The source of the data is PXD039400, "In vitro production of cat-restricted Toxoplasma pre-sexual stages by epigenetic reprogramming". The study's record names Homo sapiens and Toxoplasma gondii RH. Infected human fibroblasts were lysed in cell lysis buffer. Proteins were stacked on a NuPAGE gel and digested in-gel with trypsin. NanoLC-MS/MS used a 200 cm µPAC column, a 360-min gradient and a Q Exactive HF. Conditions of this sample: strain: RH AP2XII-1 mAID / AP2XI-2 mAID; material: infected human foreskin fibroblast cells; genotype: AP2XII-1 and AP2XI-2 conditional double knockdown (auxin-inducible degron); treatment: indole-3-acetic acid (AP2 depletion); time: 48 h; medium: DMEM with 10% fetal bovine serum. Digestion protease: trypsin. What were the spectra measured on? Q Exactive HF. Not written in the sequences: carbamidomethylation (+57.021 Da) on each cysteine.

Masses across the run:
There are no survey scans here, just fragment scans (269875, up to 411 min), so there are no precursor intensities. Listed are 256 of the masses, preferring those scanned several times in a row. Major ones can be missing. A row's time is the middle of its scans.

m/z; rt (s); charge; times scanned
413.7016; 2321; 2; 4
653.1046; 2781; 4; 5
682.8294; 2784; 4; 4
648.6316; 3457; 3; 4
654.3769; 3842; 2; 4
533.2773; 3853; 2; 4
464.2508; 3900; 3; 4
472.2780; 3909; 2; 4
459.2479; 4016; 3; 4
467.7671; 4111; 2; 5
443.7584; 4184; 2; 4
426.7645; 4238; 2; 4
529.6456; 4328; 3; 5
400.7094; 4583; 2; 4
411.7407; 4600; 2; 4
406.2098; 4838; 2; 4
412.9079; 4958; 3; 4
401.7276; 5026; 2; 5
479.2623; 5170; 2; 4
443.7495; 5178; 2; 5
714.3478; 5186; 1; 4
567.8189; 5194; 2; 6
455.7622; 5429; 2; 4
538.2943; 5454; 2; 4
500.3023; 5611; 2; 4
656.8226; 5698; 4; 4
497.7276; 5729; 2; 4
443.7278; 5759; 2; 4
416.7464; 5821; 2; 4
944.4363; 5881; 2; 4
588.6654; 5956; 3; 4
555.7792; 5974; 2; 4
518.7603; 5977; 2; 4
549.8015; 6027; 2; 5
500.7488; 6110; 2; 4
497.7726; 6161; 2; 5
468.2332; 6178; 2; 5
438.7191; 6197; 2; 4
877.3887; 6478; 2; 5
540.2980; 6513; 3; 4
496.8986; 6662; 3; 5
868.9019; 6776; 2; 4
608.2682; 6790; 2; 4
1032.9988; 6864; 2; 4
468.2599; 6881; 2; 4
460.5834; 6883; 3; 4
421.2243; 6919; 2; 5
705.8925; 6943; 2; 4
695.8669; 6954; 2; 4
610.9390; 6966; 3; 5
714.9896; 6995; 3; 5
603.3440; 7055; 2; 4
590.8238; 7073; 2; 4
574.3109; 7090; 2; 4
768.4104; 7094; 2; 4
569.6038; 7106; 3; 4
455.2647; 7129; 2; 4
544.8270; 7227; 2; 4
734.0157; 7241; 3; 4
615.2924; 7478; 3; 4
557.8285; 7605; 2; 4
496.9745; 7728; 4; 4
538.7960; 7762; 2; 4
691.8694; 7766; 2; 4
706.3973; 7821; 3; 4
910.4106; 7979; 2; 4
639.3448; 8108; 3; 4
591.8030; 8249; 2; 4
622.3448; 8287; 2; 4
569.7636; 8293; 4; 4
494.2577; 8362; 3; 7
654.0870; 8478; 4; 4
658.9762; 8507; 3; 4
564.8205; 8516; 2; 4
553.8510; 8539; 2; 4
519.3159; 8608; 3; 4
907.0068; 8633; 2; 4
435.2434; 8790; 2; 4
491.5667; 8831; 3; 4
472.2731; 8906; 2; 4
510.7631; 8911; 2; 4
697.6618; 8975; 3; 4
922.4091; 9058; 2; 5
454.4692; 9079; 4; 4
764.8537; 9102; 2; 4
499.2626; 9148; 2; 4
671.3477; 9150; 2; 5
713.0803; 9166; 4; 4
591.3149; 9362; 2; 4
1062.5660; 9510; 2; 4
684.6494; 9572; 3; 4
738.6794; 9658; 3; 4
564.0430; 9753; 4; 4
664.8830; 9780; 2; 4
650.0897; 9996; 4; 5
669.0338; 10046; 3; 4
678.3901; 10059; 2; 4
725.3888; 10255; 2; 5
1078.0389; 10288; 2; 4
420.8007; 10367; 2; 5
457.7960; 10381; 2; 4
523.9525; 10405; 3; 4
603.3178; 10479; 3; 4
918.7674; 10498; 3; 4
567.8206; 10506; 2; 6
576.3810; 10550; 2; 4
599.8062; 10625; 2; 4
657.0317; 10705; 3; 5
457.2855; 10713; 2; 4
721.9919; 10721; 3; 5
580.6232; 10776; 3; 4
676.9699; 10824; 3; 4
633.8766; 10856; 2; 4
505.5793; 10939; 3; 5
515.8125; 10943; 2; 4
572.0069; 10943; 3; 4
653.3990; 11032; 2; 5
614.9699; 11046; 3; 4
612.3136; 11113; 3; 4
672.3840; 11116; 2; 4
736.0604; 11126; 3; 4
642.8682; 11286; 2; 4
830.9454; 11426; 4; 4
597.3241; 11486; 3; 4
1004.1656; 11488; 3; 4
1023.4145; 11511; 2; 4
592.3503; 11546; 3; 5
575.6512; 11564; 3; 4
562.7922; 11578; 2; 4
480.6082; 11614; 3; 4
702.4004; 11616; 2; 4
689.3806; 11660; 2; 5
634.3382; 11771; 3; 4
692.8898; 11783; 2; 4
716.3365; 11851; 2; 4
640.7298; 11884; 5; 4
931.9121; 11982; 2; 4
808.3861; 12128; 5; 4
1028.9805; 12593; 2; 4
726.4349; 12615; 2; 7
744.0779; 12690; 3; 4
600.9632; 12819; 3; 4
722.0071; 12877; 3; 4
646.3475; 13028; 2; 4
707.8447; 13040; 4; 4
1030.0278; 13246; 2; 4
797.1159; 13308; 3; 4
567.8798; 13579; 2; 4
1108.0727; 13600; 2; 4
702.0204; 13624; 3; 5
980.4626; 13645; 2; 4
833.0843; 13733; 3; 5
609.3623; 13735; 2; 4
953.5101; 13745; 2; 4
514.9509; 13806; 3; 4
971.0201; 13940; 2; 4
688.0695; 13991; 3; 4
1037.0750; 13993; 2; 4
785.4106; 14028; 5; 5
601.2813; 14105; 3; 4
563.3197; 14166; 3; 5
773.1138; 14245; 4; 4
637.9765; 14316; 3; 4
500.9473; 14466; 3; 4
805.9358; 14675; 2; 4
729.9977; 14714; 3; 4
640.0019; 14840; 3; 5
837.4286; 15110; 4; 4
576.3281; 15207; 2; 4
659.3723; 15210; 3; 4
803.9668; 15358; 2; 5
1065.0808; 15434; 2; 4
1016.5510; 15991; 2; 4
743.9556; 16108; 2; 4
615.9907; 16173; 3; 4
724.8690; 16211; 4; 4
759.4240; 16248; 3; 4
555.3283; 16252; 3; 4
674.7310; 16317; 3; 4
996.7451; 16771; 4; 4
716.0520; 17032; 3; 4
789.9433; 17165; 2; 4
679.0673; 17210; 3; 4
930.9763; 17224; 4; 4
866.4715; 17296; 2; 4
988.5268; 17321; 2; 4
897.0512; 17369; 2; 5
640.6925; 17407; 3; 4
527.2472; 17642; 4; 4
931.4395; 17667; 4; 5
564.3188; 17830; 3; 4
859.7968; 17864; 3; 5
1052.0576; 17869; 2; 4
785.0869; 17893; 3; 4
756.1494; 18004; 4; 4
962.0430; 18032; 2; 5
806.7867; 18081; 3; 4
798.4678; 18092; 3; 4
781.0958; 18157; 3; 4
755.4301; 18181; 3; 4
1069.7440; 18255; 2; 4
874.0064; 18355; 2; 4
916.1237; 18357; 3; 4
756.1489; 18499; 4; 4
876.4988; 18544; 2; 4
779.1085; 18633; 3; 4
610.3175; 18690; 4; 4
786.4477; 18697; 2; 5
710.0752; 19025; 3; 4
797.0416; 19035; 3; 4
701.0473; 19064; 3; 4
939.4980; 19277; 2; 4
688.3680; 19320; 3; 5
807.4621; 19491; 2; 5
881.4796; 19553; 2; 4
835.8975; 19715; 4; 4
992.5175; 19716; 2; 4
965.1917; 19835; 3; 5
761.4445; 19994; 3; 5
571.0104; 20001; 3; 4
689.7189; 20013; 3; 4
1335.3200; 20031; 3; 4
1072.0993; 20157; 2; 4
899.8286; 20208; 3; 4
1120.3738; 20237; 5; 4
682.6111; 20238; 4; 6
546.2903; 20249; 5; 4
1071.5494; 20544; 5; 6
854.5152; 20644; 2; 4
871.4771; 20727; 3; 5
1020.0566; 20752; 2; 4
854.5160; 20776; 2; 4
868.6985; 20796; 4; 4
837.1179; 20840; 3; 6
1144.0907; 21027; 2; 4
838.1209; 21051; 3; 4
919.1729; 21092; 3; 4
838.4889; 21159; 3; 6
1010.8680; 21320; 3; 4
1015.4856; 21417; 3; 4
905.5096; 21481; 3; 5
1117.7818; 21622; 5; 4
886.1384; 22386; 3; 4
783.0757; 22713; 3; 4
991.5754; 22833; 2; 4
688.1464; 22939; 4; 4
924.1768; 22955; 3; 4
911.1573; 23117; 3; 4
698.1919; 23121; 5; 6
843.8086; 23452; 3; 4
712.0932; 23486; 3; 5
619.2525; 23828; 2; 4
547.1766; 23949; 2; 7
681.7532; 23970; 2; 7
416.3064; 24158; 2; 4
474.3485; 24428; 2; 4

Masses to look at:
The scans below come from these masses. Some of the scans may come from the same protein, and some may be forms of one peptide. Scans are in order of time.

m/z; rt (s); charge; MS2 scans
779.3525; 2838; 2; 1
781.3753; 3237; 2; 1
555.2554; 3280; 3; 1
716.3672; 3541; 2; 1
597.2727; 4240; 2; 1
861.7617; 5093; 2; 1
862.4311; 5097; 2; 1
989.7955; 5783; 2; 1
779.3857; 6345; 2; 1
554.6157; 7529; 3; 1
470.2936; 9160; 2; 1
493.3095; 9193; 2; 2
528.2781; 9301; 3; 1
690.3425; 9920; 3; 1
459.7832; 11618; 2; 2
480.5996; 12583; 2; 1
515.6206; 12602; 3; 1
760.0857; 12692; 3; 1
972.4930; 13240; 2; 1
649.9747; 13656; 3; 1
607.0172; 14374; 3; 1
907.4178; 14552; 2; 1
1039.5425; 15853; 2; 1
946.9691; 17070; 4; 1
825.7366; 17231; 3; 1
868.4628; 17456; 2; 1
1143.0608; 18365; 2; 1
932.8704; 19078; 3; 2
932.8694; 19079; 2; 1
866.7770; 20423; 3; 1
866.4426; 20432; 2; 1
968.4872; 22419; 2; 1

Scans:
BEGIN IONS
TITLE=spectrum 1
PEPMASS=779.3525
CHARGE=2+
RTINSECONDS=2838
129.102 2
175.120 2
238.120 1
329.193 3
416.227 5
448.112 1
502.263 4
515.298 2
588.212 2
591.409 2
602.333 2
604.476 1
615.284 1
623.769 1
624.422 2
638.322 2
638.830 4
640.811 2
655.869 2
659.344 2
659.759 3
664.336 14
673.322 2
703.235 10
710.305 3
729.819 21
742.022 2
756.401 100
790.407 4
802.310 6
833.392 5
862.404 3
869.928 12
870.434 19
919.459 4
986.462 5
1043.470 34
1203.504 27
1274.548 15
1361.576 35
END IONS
Call: VPSACGDDPGSVSPGR
Confidence: very strong, 99%
Fragment ions: 756.401 is y8, 1361.576 is y14, 1043.470 is y11, 1203.504 is y12, 729.819 is y15 2+, 1274.548 is y13, 802.310 is b8, 986.462 is y10, 416.227 is y4, 329.193 is y3, 588.212 is int PSACGD, 515.298 is y5, 659.344 is y7, 602.333 is y6, 175.120 is y1, 448.112 is int CGDD

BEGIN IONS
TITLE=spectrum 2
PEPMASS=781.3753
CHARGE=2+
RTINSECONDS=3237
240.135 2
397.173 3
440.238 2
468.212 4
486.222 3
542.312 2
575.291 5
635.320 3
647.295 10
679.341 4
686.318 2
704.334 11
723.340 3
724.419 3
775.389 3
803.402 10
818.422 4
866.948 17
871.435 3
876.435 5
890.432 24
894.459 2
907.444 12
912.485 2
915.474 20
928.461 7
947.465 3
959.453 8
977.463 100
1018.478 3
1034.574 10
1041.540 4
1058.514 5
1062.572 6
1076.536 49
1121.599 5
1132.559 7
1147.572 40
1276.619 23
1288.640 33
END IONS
Call: EGVEAVSSVENTANR
Confidence: very strong, 99%
Fragment ions: 977.463 is y9, 1076.536 is y10, 1147.572 is y11, 890.432 is y8, 1276.619 is y12, 704.334 is y6, 803.402 is y7, 959.453 is y9-H2O, 575.291 is y5, 679.341 is y13-H2O 2+, 468.212 is b5-H2O, 397.173 is b4-H2O, 486.222 is b5, 686.318 is y6-H2O

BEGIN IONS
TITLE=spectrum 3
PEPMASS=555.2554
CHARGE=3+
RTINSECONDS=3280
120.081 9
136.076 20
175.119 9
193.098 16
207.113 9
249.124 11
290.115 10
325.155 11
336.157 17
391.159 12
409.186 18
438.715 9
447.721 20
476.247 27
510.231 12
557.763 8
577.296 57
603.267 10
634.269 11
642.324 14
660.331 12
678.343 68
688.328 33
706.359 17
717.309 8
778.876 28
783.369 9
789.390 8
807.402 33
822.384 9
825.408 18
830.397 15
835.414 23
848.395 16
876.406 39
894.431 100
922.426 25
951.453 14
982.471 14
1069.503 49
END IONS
Call: VDDQHSFEQFQQR
Confidence: strong, 90%
Fragment ions: 1069.503 is y8, 835.414 is y6, 706.359 is y5, 982.471 is y7, 120.081 is immonium F, 175.119 is y1

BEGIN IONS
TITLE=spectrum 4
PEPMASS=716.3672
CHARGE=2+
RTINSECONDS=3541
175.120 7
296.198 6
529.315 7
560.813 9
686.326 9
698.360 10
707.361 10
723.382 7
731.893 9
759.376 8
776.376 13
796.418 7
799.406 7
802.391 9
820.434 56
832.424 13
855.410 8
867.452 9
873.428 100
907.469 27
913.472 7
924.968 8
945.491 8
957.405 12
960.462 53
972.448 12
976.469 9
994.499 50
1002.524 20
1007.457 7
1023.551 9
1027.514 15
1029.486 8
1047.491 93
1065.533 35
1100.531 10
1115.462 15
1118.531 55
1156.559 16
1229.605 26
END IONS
Call: LSLASSPSCPASVR
Confidence: very strong, 99%
Fragment ions: 873.428 is y8, 1047.491 is y10, 1118.531 is y11, 960.462 is y9, 776.376 is y7, 1100.531 is y11-H2O, 707.361 is prec-H2O 2+, 1029.486 is y10-H2O, 855.410 is y8-H2O, 529.315 is y5, 175.120 is y1, 296.198 is b3-H2O

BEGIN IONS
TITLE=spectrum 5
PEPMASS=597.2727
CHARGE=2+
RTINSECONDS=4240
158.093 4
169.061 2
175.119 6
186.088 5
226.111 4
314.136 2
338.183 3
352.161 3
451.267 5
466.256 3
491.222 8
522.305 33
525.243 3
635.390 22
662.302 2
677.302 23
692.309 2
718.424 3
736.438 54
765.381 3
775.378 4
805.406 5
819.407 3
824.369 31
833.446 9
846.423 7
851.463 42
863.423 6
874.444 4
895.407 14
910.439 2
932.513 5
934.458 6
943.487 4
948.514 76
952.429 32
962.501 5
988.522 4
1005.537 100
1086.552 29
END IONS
Call: SGPGAFWGSGDR
Confidence: very strong, 99%
Fragment ions: 952.429 is y9, 824.369 is y7, 677.302 is y6, 895.407 is y8, 491.222 is y5, 175.119 is y1, 158.093 is y1-NH3, 525.243 is y10 2+, 352.161 is b5-H2O
Likely co-fragmented peptide: NAGPDTIALYR, charge 2, m/z 595.81; its peaks: 186.088 is b2, 338.183 is y2, 451.267 is y3, 522.305 is y4, 635.390 is y5, 736.438 is y6, 851.463 is y7, 948.514 is y8, 1005.537 is y9

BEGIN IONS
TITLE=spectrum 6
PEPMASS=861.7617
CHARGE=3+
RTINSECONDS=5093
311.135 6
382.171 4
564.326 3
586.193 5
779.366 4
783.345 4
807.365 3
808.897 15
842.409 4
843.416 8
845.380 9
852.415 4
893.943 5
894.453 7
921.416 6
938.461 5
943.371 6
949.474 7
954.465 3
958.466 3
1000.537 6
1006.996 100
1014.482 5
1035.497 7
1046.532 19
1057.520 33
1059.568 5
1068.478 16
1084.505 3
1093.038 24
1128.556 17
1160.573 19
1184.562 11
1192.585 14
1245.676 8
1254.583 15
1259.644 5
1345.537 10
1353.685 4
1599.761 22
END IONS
Call: QAQAATPEAVPLQSMAEAGGTENRR
Confidence: strong, 90%
Fragment ions: 1006.996 is y19 2+, 1057.520 is y20 2+, 1093.038 is y21 2+, 1599.761 is y15-NH3, 1046.532 is b11-H2O, 1128.556 is y22 2+, 808.897 is y15 2+, 1192.585 is y23 2+, 949.474 is b10-H2O, 894.453 is y17 2+ iso1, 311.135 is b3-NH3, 893.943 is y17 2+, 779.366 is b8-H2O, 382.171 is b4-NH3, 958.466 is y18 2+

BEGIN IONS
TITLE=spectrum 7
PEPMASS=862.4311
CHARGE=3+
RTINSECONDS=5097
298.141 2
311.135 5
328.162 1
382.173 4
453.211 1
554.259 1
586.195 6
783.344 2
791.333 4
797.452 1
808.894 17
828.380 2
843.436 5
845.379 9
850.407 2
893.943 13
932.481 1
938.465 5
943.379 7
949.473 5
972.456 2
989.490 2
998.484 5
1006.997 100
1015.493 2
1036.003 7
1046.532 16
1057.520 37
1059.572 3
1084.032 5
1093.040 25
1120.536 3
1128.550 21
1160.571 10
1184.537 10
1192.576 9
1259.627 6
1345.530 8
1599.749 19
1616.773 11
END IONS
Call: QAQAATPEAVPLQSMAEAGGTENRR with an M+2 precursor
Confidence: strong, 90%
Fragment ions: 1006.997 is y19 2+, 1057.520 is y20 2+, 1093.040 is y21 2+, 1128.550 is y22 2+, 1599.749 is y15-NH3, 808.894 is y15 2+, 1046.532 is b11-H2O, 893.943 is y17 2+, 1616.773 is y15, 1192.576 is y23 2+, 1084.032 is y21-H2O 2+, 311.135 is b3-NH3, 998.484 is y19-NH3 2+, 949.473 is b10-H2O, 382.173 is b4-NH3, 972.456 is y9-NH3, 989.490 is y9, 298.141 is int PEA, 850.407 is b9-H2O, 328.162 is b3, 554.259 is b6-NH3, 453.211 is b5-NH3

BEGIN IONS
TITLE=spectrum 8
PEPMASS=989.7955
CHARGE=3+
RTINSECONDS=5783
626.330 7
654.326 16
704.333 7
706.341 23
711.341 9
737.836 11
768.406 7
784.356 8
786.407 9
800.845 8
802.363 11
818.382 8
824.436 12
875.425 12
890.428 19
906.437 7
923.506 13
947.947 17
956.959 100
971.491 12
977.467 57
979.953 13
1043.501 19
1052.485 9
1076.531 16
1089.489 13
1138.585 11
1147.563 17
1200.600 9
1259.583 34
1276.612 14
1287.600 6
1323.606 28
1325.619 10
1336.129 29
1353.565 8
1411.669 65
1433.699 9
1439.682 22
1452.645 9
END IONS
Call: AVESCEGIQTDSKEGVEAVSSVENTANR with an M+1 precursor
Confidence: weak, 60%
Fragment ions: 977.467 is y9, 1259.583 is y12-NH3, 890.428 is y8, 1147.563 is y11, 1076.531 is y10, 1276.612 is y12, 1052.485 is y20-NH3 2+, 704.333 is y6

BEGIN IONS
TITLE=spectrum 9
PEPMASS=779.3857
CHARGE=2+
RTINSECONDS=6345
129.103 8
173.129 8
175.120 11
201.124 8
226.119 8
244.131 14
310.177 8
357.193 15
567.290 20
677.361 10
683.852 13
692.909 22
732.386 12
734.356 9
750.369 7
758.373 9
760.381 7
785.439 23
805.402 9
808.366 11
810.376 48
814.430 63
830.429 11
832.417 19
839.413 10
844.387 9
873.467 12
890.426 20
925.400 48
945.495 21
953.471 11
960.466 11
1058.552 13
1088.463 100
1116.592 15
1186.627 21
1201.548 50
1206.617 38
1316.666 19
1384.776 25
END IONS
Call: GVSLLYDGADAAYSR
Confidence: very strong, 99%
Fragment ions: 1088.463 is y10, 1201.548 is y11, 925.400 is y9, 810.376 is y8, 567.290 is y5, 244.131 is b3, 175.120 is y1, 805.402 is b8, 226.119 is b3-H2O, 129.103 is a2

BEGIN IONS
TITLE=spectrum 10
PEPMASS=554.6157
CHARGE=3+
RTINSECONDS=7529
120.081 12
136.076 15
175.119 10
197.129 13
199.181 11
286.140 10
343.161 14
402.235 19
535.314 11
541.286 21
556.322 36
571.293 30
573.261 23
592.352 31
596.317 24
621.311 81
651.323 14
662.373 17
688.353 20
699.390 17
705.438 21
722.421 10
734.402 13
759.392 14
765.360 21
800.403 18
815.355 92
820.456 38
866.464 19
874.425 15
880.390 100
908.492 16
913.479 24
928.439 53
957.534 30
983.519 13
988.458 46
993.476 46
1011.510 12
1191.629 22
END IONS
Call: GEELRDDLLGGGAFGR
Confidence: strong, 90%
Fragment ions: 815.355 is b7, 621.311 is y7, 928.439 is b8, 734.402 is y8, 120.081 is immonium F, 175.119 is y1

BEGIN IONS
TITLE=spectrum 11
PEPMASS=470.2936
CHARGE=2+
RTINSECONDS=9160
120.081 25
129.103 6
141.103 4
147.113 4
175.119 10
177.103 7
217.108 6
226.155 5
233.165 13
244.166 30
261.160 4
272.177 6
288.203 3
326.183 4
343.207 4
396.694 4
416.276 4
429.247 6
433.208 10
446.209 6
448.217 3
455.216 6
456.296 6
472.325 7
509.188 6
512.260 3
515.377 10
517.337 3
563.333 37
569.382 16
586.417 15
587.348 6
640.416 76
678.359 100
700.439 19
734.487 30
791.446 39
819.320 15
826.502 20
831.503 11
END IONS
Call: IWALLPAR
Confidence: very strong, 99%
Fragment ions: 640.416 is y6, 826.502 is y7, 569.382 is y5, 175.119 is y1, 272.177 is a2, 456.296 is y4, 343.207 is y3, 326.183 is y3-NH3

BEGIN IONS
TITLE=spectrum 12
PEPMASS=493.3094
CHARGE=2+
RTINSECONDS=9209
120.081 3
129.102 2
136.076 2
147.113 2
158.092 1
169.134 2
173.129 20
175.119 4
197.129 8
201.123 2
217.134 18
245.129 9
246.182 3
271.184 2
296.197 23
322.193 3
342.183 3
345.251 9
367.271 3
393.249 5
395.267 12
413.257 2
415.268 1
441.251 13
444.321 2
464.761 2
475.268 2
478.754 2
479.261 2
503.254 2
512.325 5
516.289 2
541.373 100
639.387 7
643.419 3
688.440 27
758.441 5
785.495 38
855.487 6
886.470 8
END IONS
Call: SLPFPVVVK
Confidence: very strong, 99%
Fragment ions: 541.373 is y5, 785.495 is y7, 688.440 is y6, 296.197 is int PVV, 173.129 is a2, 217.134 is int PF-CO, 441.251 is int PFPV, 395.267 is int PVVV, 345.251 is y3, 245.129 is int PF, 197.129 is int PV, 639.387 is int PFPVVV, 393.249 is y7 2+, 246.182 is y2, 120.081 is immonium F, 342.183 is int PFP, 444.321 is y4, 201.123 is b2, 129.102 is y1-H2O, 169.134 is int PV-CO, 147.113 is y1

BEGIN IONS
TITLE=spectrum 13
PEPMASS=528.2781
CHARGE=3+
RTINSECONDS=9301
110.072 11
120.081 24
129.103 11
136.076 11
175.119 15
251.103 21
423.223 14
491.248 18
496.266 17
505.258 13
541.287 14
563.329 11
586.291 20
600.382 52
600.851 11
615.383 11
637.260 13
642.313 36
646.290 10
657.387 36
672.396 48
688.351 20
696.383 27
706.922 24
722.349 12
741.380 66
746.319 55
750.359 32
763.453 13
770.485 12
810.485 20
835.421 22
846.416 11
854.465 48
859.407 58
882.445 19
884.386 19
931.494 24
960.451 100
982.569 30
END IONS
Call: DYTVLHLVHLGCR
Confidence: very strong, 99%
Fragment ions: 741.380 is y6, 854.465 is y7, 642.313 is y5, 251.103 is a2, 496.266 is y8 2+, 175.119 is y1, 505.258 is y4, 110.072 is immonium H, 136.076 is immonium Y

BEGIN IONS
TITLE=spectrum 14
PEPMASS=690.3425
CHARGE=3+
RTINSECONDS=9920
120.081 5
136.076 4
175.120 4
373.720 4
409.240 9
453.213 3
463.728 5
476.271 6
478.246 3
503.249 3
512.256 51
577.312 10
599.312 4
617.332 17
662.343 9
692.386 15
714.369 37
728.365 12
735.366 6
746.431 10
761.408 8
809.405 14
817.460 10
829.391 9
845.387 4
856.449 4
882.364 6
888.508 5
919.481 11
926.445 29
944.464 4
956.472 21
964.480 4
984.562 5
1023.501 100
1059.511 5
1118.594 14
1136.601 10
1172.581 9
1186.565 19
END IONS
Call: SANEEFLAALPPDHPFASR
Confidence: strong, 90%
Fragment ions: 1023.501 is y9, 512.256 is y9 2+, 714.369 is y6, 926.445 is y8, 577.312 is y5, 1136.601 is y10, 829.391 is y7, 761.408 is y14-NH3 2+, 120.081 is immonium F, 463.728 is y8 2+, 175.120 is y1, 503.249 is y9-H2O 2+

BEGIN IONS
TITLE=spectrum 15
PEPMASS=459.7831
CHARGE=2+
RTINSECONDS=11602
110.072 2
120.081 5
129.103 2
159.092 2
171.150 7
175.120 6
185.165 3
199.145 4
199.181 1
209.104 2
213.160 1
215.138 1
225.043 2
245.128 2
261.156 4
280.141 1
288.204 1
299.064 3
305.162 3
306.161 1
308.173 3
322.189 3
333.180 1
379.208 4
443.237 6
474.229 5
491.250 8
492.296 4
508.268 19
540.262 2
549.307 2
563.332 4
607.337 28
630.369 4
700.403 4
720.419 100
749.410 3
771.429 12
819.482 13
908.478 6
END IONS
Call: VVLVWFR
Confidence: very strong, 99%
Fragment ions: 720.419 is y5, 607.337 is y4, 508.268 is y3, 819.482 is y6, 171.150 is a2, 175.120 is y1, 120.081 is immonium F, 199.145 is b2, 305.162 is y2-NH3, 322.189 is y2, 185.165 is int VL-CO, 159.092 is immonium W, 213.160 is int VL

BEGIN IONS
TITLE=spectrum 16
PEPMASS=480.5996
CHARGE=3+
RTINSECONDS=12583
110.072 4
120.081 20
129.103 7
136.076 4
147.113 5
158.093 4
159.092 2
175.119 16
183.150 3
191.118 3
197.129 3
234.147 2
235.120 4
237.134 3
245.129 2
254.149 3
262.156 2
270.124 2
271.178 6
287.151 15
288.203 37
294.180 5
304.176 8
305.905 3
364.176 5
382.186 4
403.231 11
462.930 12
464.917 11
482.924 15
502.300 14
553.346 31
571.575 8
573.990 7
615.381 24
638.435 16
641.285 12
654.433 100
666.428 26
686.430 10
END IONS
Call: FPHVCLALVDLR
Confidence: very strong, 99%
Fragment ions: 288.203 is y2, 615.381 is y5, 120.081 is immonium F, 175.119 is y1, 502.300 is y4, 641.285 is b5, 403.231 is y3, 271.178 is y2-NH3, 364.176 is b3-H2O, 110.072 is immonium H, 158.093 is y1-NH3, 382.186 is b3, 245.129 is b2

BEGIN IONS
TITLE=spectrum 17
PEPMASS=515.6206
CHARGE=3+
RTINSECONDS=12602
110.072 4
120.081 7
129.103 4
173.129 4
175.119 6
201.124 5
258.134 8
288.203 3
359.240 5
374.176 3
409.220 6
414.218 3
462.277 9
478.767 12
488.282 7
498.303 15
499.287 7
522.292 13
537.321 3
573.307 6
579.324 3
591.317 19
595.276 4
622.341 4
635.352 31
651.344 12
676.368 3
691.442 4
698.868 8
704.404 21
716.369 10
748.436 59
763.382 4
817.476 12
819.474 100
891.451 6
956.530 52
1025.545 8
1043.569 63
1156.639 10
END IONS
Call: LSTSLSHALFEALR
Confidence: very strong, 99%
Fragment ions: 819.474 is y7, 1043.569 is y9, 748.436 is y6, 956.530 is y8, 635.352 is y5, 522.292 is y9 2+, 478.767 is y8 2+, 1156.639 is y10, 1025.545 is y9-H2O, 488.282 is y4, 120.081 is immonium F, 409.220 is int LSHA, 175.119 is y1, 201.124 is b2, 359.240 is y3, 622.341 is y11 2+, 173.129 is a2, 110.072 is immonium H, 288.203 is y2

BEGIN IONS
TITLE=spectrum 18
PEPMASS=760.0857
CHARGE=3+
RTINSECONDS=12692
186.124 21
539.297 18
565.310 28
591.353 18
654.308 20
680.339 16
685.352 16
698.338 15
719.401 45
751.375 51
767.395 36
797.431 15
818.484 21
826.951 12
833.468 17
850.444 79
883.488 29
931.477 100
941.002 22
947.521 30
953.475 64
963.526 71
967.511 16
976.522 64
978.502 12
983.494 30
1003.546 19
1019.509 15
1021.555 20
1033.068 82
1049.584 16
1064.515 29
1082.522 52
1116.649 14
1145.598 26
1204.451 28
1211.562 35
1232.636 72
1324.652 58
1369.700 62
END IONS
Call: NVIADIGLLHSTIPDLKEDSK
Confidence: very strong, 99%
Fragment ions: 931.477 is y8, 1033.068 is y19 2+, 1232.636 is y11, 976.522 is y18 2+, 1369.700 is y12, 719.401 is y6, 883.488 is y16 2+, 1145.598 is y10, 941.002 is y17 2+, 186.124 is a2, 967.511 is y18-H2O 2+, 685.352 is y12 2+, 698.338 is int PDLKED, 826.951 is y15 2+

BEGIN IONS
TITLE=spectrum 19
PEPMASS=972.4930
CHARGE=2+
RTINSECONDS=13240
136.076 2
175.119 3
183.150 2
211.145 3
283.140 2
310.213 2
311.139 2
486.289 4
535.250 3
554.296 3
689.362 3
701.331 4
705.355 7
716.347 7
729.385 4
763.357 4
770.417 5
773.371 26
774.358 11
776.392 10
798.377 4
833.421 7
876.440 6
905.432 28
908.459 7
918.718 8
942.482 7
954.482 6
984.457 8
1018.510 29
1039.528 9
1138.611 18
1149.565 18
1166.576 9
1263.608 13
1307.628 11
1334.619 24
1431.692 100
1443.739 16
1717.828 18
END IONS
Call: IIGPMPANMLEAAVSTDGR with an M+1 precursor
Confidence: very strong, 99%
Fragment ions: 1431.692 is y14, 1018.510 is y10, 905.432 is y9, 1334.619 is y13, 1149.565 is y11, 1263.608 is y12, 776.392 is y8, 716.347 is y14 2+, 705.355 is y7, 175.119 is y1, 535.250 is y5, 283.140 is int PAN

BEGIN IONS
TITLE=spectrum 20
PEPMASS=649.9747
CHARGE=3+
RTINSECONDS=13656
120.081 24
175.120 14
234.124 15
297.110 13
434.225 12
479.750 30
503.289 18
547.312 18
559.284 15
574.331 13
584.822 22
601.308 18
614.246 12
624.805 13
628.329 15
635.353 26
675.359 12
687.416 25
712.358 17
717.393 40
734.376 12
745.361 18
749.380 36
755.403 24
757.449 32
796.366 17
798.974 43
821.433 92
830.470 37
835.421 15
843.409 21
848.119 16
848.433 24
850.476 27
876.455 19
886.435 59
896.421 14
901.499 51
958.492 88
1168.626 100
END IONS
Call: NFEDEGSPLHWEAFLR with an M+1 precursor
Confidence: strong, 90%
Fragment ions: 1168.626 is y9, 821.433 is y6, 958.492 is y7, 479.750 is y7 2+, 635.353 is y5, 120.081 is immonium F, 584.822 is y9 2+, 843.409 is y14 2+, 712.358 is y12-H2O 2+, 628.329 is y10 2+, 234.124 is a2, 175.120 is y1

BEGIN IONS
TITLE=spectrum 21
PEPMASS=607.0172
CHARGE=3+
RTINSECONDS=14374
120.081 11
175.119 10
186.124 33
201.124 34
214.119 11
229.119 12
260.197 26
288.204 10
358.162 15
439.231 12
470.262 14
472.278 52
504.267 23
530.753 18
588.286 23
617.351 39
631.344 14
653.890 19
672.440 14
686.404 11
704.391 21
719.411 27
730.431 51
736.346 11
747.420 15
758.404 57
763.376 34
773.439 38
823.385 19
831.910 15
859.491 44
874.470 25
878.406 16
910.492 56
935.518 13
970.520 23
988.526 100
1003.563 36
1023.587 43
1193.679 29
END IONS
Relative to scan 18, this peptide measures about 459.21 Da lighter. Moved by the same mass: scan 18's y6 to 260.197 (y2 here), y8 to 472.278 (y4 here), y10 to 686.404 (y6 here), y11 to 773.439 (y7 here), y12 to 910.492 (y8 here).
Call: NVIADIGLLHSTIPDLK
Confidence: very strong, 99%
Fragment ions: 910.492 is y8, 472.278 is y4, 1023.587 is y9, 773.439 is y7, 186.124 is a2, 1193.679 is y11, 260.197 is y2, 653.890 is y12 2+, 439.231 is int LHST, 214.119 is b2, 686.404 is y6

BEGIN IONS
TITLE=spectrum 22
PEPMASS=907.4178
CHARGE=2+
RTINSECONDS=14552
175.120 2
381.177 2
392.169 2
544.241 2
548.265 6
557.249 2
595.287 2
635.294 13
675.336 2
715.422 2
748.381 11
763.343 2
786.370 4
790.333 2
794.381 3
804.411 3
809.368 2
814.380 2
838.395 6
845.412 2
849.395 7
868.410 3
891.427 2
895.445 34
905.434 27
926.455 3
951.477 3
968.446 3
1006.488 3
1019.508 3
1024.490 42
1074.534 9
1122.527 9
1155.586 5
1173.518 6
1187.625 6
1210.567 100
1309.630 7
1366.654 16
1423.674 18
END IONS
Call: SSSEGGVWEFLSGVCGR
Confidence: very strong, 99%
Fragment ions: 1210.567 is y10, 1024.490 is y9, 895.445 is y8, 1423.674 is y13, 1366.654 is y12, 635.294 is y6, 748.381 is y7, 1309.630 is y11, 548.265 is y5, 1006.488 is y9-H2O, 392.169 is y3, 175.120 is y1, 790.333 is b8

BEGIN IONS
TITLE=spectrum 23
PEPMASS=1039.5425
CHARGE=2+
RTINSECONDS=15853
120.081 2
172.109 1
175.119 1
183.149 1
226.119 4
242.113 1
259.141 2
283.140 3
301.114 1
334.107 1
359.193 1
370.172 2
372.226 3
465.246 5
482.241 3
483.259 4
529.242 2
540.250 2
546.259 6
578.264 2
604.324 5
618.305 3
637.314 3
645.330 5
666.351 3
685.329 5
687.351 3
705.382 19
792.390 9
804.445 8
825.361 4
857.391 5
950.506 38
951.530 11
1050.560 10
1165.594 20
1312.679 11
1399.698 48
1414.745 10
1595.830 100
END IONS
Call: LSGPQPVSFDVFVTNLETK
Confidence: strong, 90%
Fragment ions: 1595.830 is y14, 1399.698 is y12, 1165.594 is y10, 705.382 is y6, 951.530 is y8, 1312.679 is y11, 804.445 is y7, 546.259 is int PVSFD, 604.324 is y5, 465.246 is b5-H2O, 226.119 is int PQ, 483.259 is b5, 283.140 is int GPQ, 370.172 is int SGPQ, 120.081 is immonium F, 359.193 is y3-H2O, 242.113 is int SGP

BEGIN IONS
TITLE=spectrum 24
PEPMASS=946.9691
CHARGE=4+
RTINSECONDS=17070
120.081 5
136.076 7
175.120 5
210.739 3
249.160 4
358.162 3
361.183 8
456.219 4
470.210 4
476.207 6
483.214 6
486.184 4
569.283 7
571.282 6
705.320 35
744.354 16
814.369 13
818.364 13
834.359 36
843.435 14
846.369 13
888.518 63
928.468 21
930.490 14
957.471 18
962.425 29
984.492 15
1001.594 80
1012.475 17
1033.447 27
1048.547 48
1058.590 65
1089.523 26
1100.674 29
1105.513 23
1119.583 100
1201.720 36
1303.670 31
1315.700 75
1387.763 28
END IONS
Call: YLEFRPLEAPVYVADLELDKENFAQETQDGER
Confidence: strong, 90%
Fragment ions: 1119.583 is b9, 1315.700 is b11, 1048.547 is b8, 834.359 is y7, 705.320 is y6, 962.425 is y8, 1033.447 is y9, 984.492 is b25 3+, 930.490 is b16-NH3 2+, 361.183 is y3, 136.076 is immonium Y, 476.207 is y4, 175.120 is y1, 120.081 is immonium F, 249.160 is a2, 358.162 is int DLE

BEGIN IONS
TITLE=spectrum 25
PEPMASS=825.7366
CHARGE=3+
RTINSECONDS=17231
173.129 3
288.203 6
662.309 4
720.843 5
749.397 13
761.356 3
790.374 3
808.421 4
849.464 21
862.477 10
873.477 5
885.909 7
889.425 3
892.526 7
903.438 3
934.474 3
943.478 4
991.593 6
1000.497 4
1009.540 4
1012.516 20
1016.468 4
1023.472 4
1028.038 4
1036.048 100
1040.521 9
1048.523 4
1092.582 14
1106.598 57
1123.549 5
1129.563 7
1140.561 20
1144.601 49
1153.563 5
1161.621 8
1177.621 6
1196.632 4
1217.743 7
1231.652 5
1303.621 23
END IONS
Call: SLYDLLTDNHYQGFYLEDIR
Confidence: strong, 90%
Fragment ions: 1303.621 is y10, 1140.561 is y9, 1012.516 is y8, 885.909 is y14 2+, 288.203 is y2, 1123.549 is y9-NH3, 720.843 is y11 2+, 808.421 is y6, 173.129 is a2, 903.438 is b8-H2O

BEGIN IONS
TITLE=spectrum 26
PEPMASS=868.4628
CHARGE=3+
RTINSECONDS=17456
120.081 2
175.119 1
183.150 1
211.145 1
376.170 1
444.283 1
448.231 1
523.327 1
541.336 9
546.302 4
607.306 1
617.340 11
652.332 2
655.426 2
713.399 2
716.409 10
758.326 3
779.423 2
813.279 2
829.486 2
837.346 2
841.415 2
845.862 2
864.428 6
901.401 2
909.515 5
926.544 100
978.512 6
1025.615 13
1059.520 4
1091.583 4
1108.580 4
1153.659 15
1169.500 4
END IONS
Call: YRPRDYTVNLDGQVAEAGVKPVR
Confidence: weak, 60%
Also possible: YSIGGLSPFSEYAFRVLAVNSIGR - very weak, 10%
The fragments do not clearly separate these candidates.
Fragment ions (first sequence): 926.544 is y9, 1153.659 is y11, 1025.615 is y10, 909.515 is y9-NH3, 655.426 is y6, 175.119 is y1

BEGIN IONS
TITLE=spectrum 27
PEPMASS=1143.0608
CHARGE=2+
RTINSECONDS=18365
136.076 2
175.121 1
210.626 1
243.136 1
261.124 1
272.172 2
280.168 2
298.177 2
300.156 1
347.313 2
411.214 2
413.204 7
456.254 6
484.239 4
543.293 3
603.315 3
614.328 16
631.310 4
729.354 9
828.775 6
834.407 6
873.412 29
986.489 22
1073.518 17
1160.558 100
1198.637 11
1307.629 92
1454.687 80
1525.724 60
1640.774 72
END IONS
Call: LAYPSLDAFFSSLGSDASPSPR
Confidence: very strong, 99%
Fragment ions: 1160.558 is y12, 1307.629 is y13, 1454.687 is y14, 1640.774 is y16, 1525.724 is y15, 873.412 is y9, 986.489 is y10, 1073.518 is y11, 614.328 is y6, 729.354 is y7, 413.204 is int PSLD, 456.254 is y4, 631.310 is int PSLDAF, 484.239 is int PSLDA, 543.293 is y5, 136.076 is immonium Y, 280.168 is int PSL-H2O, 298.177 is int PSL, 272.172 is y2, 261.124 is int YP, 300.156 is int LDA, 175.121 is y1

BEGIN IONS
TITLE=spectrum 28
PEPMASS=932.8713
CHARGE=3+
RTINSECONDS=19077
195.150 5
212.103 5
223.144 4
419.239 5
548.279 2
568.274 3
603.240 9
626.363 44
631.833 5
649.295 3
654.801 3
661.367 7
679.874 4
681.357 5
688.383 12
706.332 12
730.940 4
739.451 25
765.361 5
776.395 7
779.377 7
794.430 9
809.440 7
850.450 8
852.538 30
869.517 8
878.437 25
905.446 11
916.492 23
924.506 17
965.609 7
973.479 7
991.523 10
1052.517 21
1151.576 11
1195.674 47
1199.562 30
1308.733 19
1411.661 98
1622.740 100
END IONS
Call: LTHTDLKPENILLLDDILIPVSAPR
Confidence: strong, 90%
Fragment ions: 1195.674 is y11, 626.363 is y6, 852.538 is y8, 739.451 is y7, 916.492 is b16 2+, 1308.733 is y12, 688.383 is b12 2+, 850.450 is b15-NH3 2+, 965.609 is y9, 809.440 is b7, 681.357 is b6, 631.833 is b11 2+, 679.874 is b12-NH3 2+, 568.274 is b5

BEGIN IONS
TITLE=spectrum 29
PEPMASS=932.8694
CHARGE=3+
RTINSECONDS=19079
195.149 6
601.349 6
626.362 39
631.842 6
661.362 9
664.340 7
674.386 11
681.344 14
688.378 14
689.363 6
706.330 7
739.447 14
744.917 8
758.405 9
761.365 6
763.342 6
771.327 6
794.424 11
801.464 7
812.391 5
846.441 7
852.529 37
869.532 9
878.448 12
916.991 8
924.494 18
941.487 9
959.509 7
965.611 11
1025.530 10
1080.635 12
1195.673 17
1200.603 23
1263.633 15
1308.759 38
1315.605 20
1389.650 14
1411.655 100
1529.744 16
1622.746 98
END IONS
The same precursor as scan 28 and at about the same time. Shared peaks include that scan's b11 2+, b12 2+, y6, y7, y8, y9, y11 and y12.
Call: LTHTDLKPENILLLDDILIPVSAPR
Confidence: strong, 90%
Fragment ions: 626.362 is y6, 1308.759 is y12, 852.529 is y8, 1195.673 is y11, 688.378 is b12 2+, 739.447 is y7, 681.344 is b6, 1080.635 is y10, 965.611 is y9, 744.917 is b13 2+, 801.464 is b14 2+, 631.842 is b11 2+

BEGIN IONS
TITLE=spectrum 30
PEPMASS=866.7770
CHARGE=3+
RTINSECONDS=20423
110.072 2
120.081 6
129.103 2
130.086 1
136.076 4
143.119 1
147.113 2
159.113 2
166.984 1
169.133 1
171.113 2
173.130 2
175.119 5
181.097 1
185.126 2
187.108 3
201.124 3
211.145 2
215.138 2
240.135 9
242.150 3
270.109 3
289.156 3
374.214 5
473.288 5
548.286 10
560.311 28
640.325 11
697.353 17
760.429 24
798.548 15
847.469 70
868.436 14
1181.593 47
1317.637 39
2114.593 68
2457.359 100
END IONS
Call: SVFSEVLEHFAAVNGYSSLSVAGAR with an M+1 precursor
Confidence: strong, 90%
Fragment ions: 847.469 is y9, 1181.593 is y12, 1317.637 is b12, 560.311 is y6, 760.429 is y8, 120.081 is immonium F, 374.214 is y4, 473.288 is y5, 175.119 is y1, 136.076 is immonium Y, 242.150 is int AAV, 201.124 is int SL, 187.108 is b2, 171.113 is int AV, 110.072 is immonium H, 159.113 is a2, 173.130 is int SL-CO, 143.119 is int AV-CO

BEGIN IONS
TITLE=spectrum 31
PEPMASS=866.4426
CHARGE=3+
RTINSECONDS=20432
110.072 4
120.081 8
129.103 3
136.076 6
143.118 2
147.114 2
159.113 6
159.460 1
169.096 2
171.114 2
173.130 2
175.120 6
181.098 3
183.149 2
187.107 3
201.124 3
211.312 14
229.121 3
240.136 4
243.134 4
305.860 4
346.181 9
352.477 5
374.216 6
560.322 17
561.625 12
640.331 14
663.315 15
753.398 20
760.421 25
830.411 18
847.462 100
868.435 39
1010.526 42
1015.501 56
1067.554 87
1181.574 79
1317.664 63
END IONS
Call: SVFSEVLEHFAAVNGYSSLSVAGAR
Confidence: strong, 90%
Fragment ions: 847.462 is y9, 1067.554 is y11, 1181.574 is y12, 1317.664 is b12, 1010.526 is y10, 760.421 is y8, 560.322 is y6, 120.081 is immonium F, 175.120 is y1, 136.076 is immonium Y, 159.113 is a2, 374.216 is y4, 243.134 is int LE, 110.072 is immonium H, 187.107 is b2, 201.124 is int SL, 229.121 is int EV, 173.130 is int SL-CO, 169.096 is b2-H2O, 171.114 is int AV, 143.118 is int AV-CO

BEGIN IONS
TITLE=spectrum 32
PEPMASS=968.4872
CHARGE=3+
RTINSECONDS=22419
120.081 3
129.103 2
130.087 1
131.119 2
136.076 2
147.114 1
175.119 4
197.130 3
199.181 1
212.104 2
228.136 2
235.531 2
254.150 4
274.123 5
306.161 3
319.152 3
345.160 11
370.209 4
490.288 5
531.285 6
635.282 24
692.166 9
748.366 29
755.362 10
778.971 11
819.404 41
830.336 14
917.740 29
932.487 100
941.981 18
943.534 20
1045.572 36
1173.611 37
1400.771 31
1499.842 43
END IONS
Call: LCALQQEVYHCVQVQILALAEEMR with an M+2 precursor
Confidence: moderate, 80%
Also possible: LCALQ[Deamidated]QEVYHCVQVQILALAEEMR with an M+1 precursor - very weak, 10%; LCALQQ[Deamidated]EVYHCVQVQILALAEEMR with an M+1 precursor - very weak, 5%
The extra dalton could be deamidation or an isotope peak.
Fragment ions (first sequence): 932.487 is y8, 1499.842 is y13, 819.404 is y7, 1045.572 is y9, 1400.771 is y12, 748.366 is y6, 635.282 is y5, 345.160 is b3, 274.123 is b2, 370.209 is int LQQ, 175.119 is y1, 306.161 is y2, 136.076 is immonium Y, 228.136 is int VQ

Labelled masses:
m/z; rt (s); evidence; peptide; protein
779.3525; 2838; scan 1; VPSACGDDPGSVSPGR; Uncharacterized protein (B9Q6S1)
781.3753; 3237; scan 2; EGVEAVSSVENTANR; Sap18 (Sin3 associated polypeptide p18),putative (V4ZG90)
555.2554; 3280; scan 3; VDDQHSFEQFQQR; Sap18 (Sin3 associated polypeptide p18),putative (V4ZG90)
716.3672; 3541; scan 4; LSLASSPSCPASVR; Uncharacterized protein (B9Q6S1)
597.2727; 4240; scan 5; SGPGAFWGSGDR; Sap18 (Sin3 associated polypeptide p18),putative (V4ZG90)
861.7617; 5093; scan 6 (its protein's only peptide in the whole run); QAQAATPEAVPLQSMAEAGGTENRR; Putative transmembrane protein (B9Q2W8) (rests on one peptide)
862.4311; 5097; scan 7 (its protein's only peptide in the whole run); QAQAATPEAVPLQSMAEAGGTENRR with an M+2 precursor; Putative transmembrane protein (B9Q2W8) (rests on one peptide)
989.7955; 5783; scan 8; AVESCEGIQTDSKEGVEAVSSVENTANR with an M+1 precursor (uncertain); Sap18 (Sin3 associated polypeptide p18),putative (V4ZG90), if the peptide is right
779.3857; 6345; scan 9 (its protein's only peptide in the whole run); GVSLLYDGADAAYSR; Uncharacterized protein (V5BBF9) (rests on one peptide)
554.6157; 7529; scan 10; GEELRDDLLGGGAFGR; Sap18 (Sin3 associated polypeptide p18),putative (V4ZG90)
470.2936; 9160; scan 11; IWALLPAR; Protein-lysine N-methyltransferase BN1205_002770 (B6KHC2)
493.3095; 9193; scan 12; SLPFPVVVK; Putative transmembrane protein (A0A0F7V101)
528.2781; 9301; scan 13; DYTVLHLVHLGCR; GDP dissociation inhibitor (A0A7J6KD01)
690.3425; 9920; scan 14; SANEEFLAALPPDHPFASR; Sap18 (Sin3 associated polypeptide p18),putative (V4ZG90)
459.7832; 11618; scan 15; VVLVWFR; Putative transmembrane protein (A0A0F7V101)
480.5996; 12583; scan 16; FPHVCLALVDLR; Protein-lysine N-methyltransferase BN1205_002770 (B6KHC2)
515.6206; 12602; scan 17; LSTSLSHALFEALR; Uncharacterized protein (B9Q6S1)
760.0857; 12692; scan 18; NVIADIGLLHSTIPDLKEDSK; Sap18 (Sin3 associated polypeptide p18),putative (V4ZG90)
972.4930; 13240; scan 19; IIGPMPANMLEAAVSTDGR with an M+1 precursor; CMGC kinase, Lammer family (V4ZJD6)
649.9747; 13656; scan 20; NFEDEGSPLHWEAFLR with an M+1 precursor; GDP dissociation inhibitor (A0A7J6KD01)
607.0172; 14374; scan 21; NVIADIGLLHSTIPDLK; Sap18 (Sin3 associated polypeptide p18),putative (V4ZG90)
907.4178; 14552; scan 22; SSSEGGVWEFLSGVCGR; Putative transmembrane protein (A0A0F7V101)
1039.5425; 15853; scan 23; LSGPQPVSFDVFVTNLETK; Uncharacterized protein (B9Q6S1)
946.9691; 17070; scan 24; YLEFRPLEAPVYVADLELDKENFAQETQDGER; GDP dissociation inhibitor (A0A7J6KD01)
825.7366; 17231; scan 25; SLYDLLTDNHYQGFYLEDIR; CMGC kinase, Lammer family (V4ZJD6)
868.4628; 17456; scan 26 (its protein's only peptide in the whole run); YRPRDYTVNLDGQVAEAGVKPVR (uncertain); MED26, if the peptide is right (rests on one peptide)
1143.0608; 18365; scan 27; LAYPSLDAFFSSLGSDASPSPR; Uncharacterized protein (B9Q6S1)
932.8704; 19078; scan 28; LTHTDLKPENILLLDDILIPVSAPR; CMGC kinase, Lammer family (V4ZJD6)
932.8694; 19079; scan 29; LTHTDLKPENILLLDDILIPVSAPR; CMGC kinase, Lammer family (V4ZJD6)
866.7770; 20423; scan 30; SVFSEVLEHFAAVNGYSSLSVAGAR with an M+1 precursor; Uncharacterized protein (B9Q6S1)
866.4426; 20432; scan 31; SVFSEVLEHFAAVNGYSSLSVAGAR; Uncharacterized protein (B9Q6S1)
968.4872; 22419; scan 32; LCALQQEVYHCVQVQILALAEEMR with an M+2 precursor (uncertain); Putative transmembrane protein (A0A0F7V101)

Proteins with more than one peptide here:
- Scans 1, 4, 17, 23, 27, 30 and 31: 6 peptides of Uncharacterized protein (BN1205_062720, B9Q6S1, Toxoplasma gondii). These scans cover residues 6-21, 63-76, 99-112, 115-133, 239-263 and 288-309 of its 425 residues.
- Scans 2, 3, 5, 10, 14, 18 and 21: 7 peptides of Sap18 (Sin3 associated polypeptide p18),putative (BN1205_048010, V4ZG90, Toxoplasma gondii). These scans cover residues 330-348, 381-392, 410-425, 504-516, 569-589 and 767-781 of its 868 residues. Scan 8 may belong here too.
- Scans 11 and 16: 2 peptides of Protein-lysine N-methyltransferase BN1205_002770 (BN1205_002770, B6KHC2, Toxoplasma gondii). These scans cover residues 295-306 and 472-479 of its 540 residues.
- Scans 12, 15, 22 and 32: 4 peptides of Putative transmembrane protein (BN1205_075400, A0A0F7V101, Toxoplasma gondii). These scans cover residues 8-48, 70-76 and 124-132 of its 261 residues.
- Scans 13, 20 and 24: 3 peptides of GDP dissociation inhibitor (TGRH88_006430, A0A7J6KD01, Toxoplasma gondii). These scans cover residues 311-342, 538-553 and 987-999 of its 1377 residues.
- Scans 19, 25, 28 and 29: 3 peptides of CMGC kinase, Lammer family (BN1205_065160, V4ZJD6, Toxoplasma gondii). These scans cover residues 1419-1438, 1456-1480 and 1571-1589 of its 1699 residues.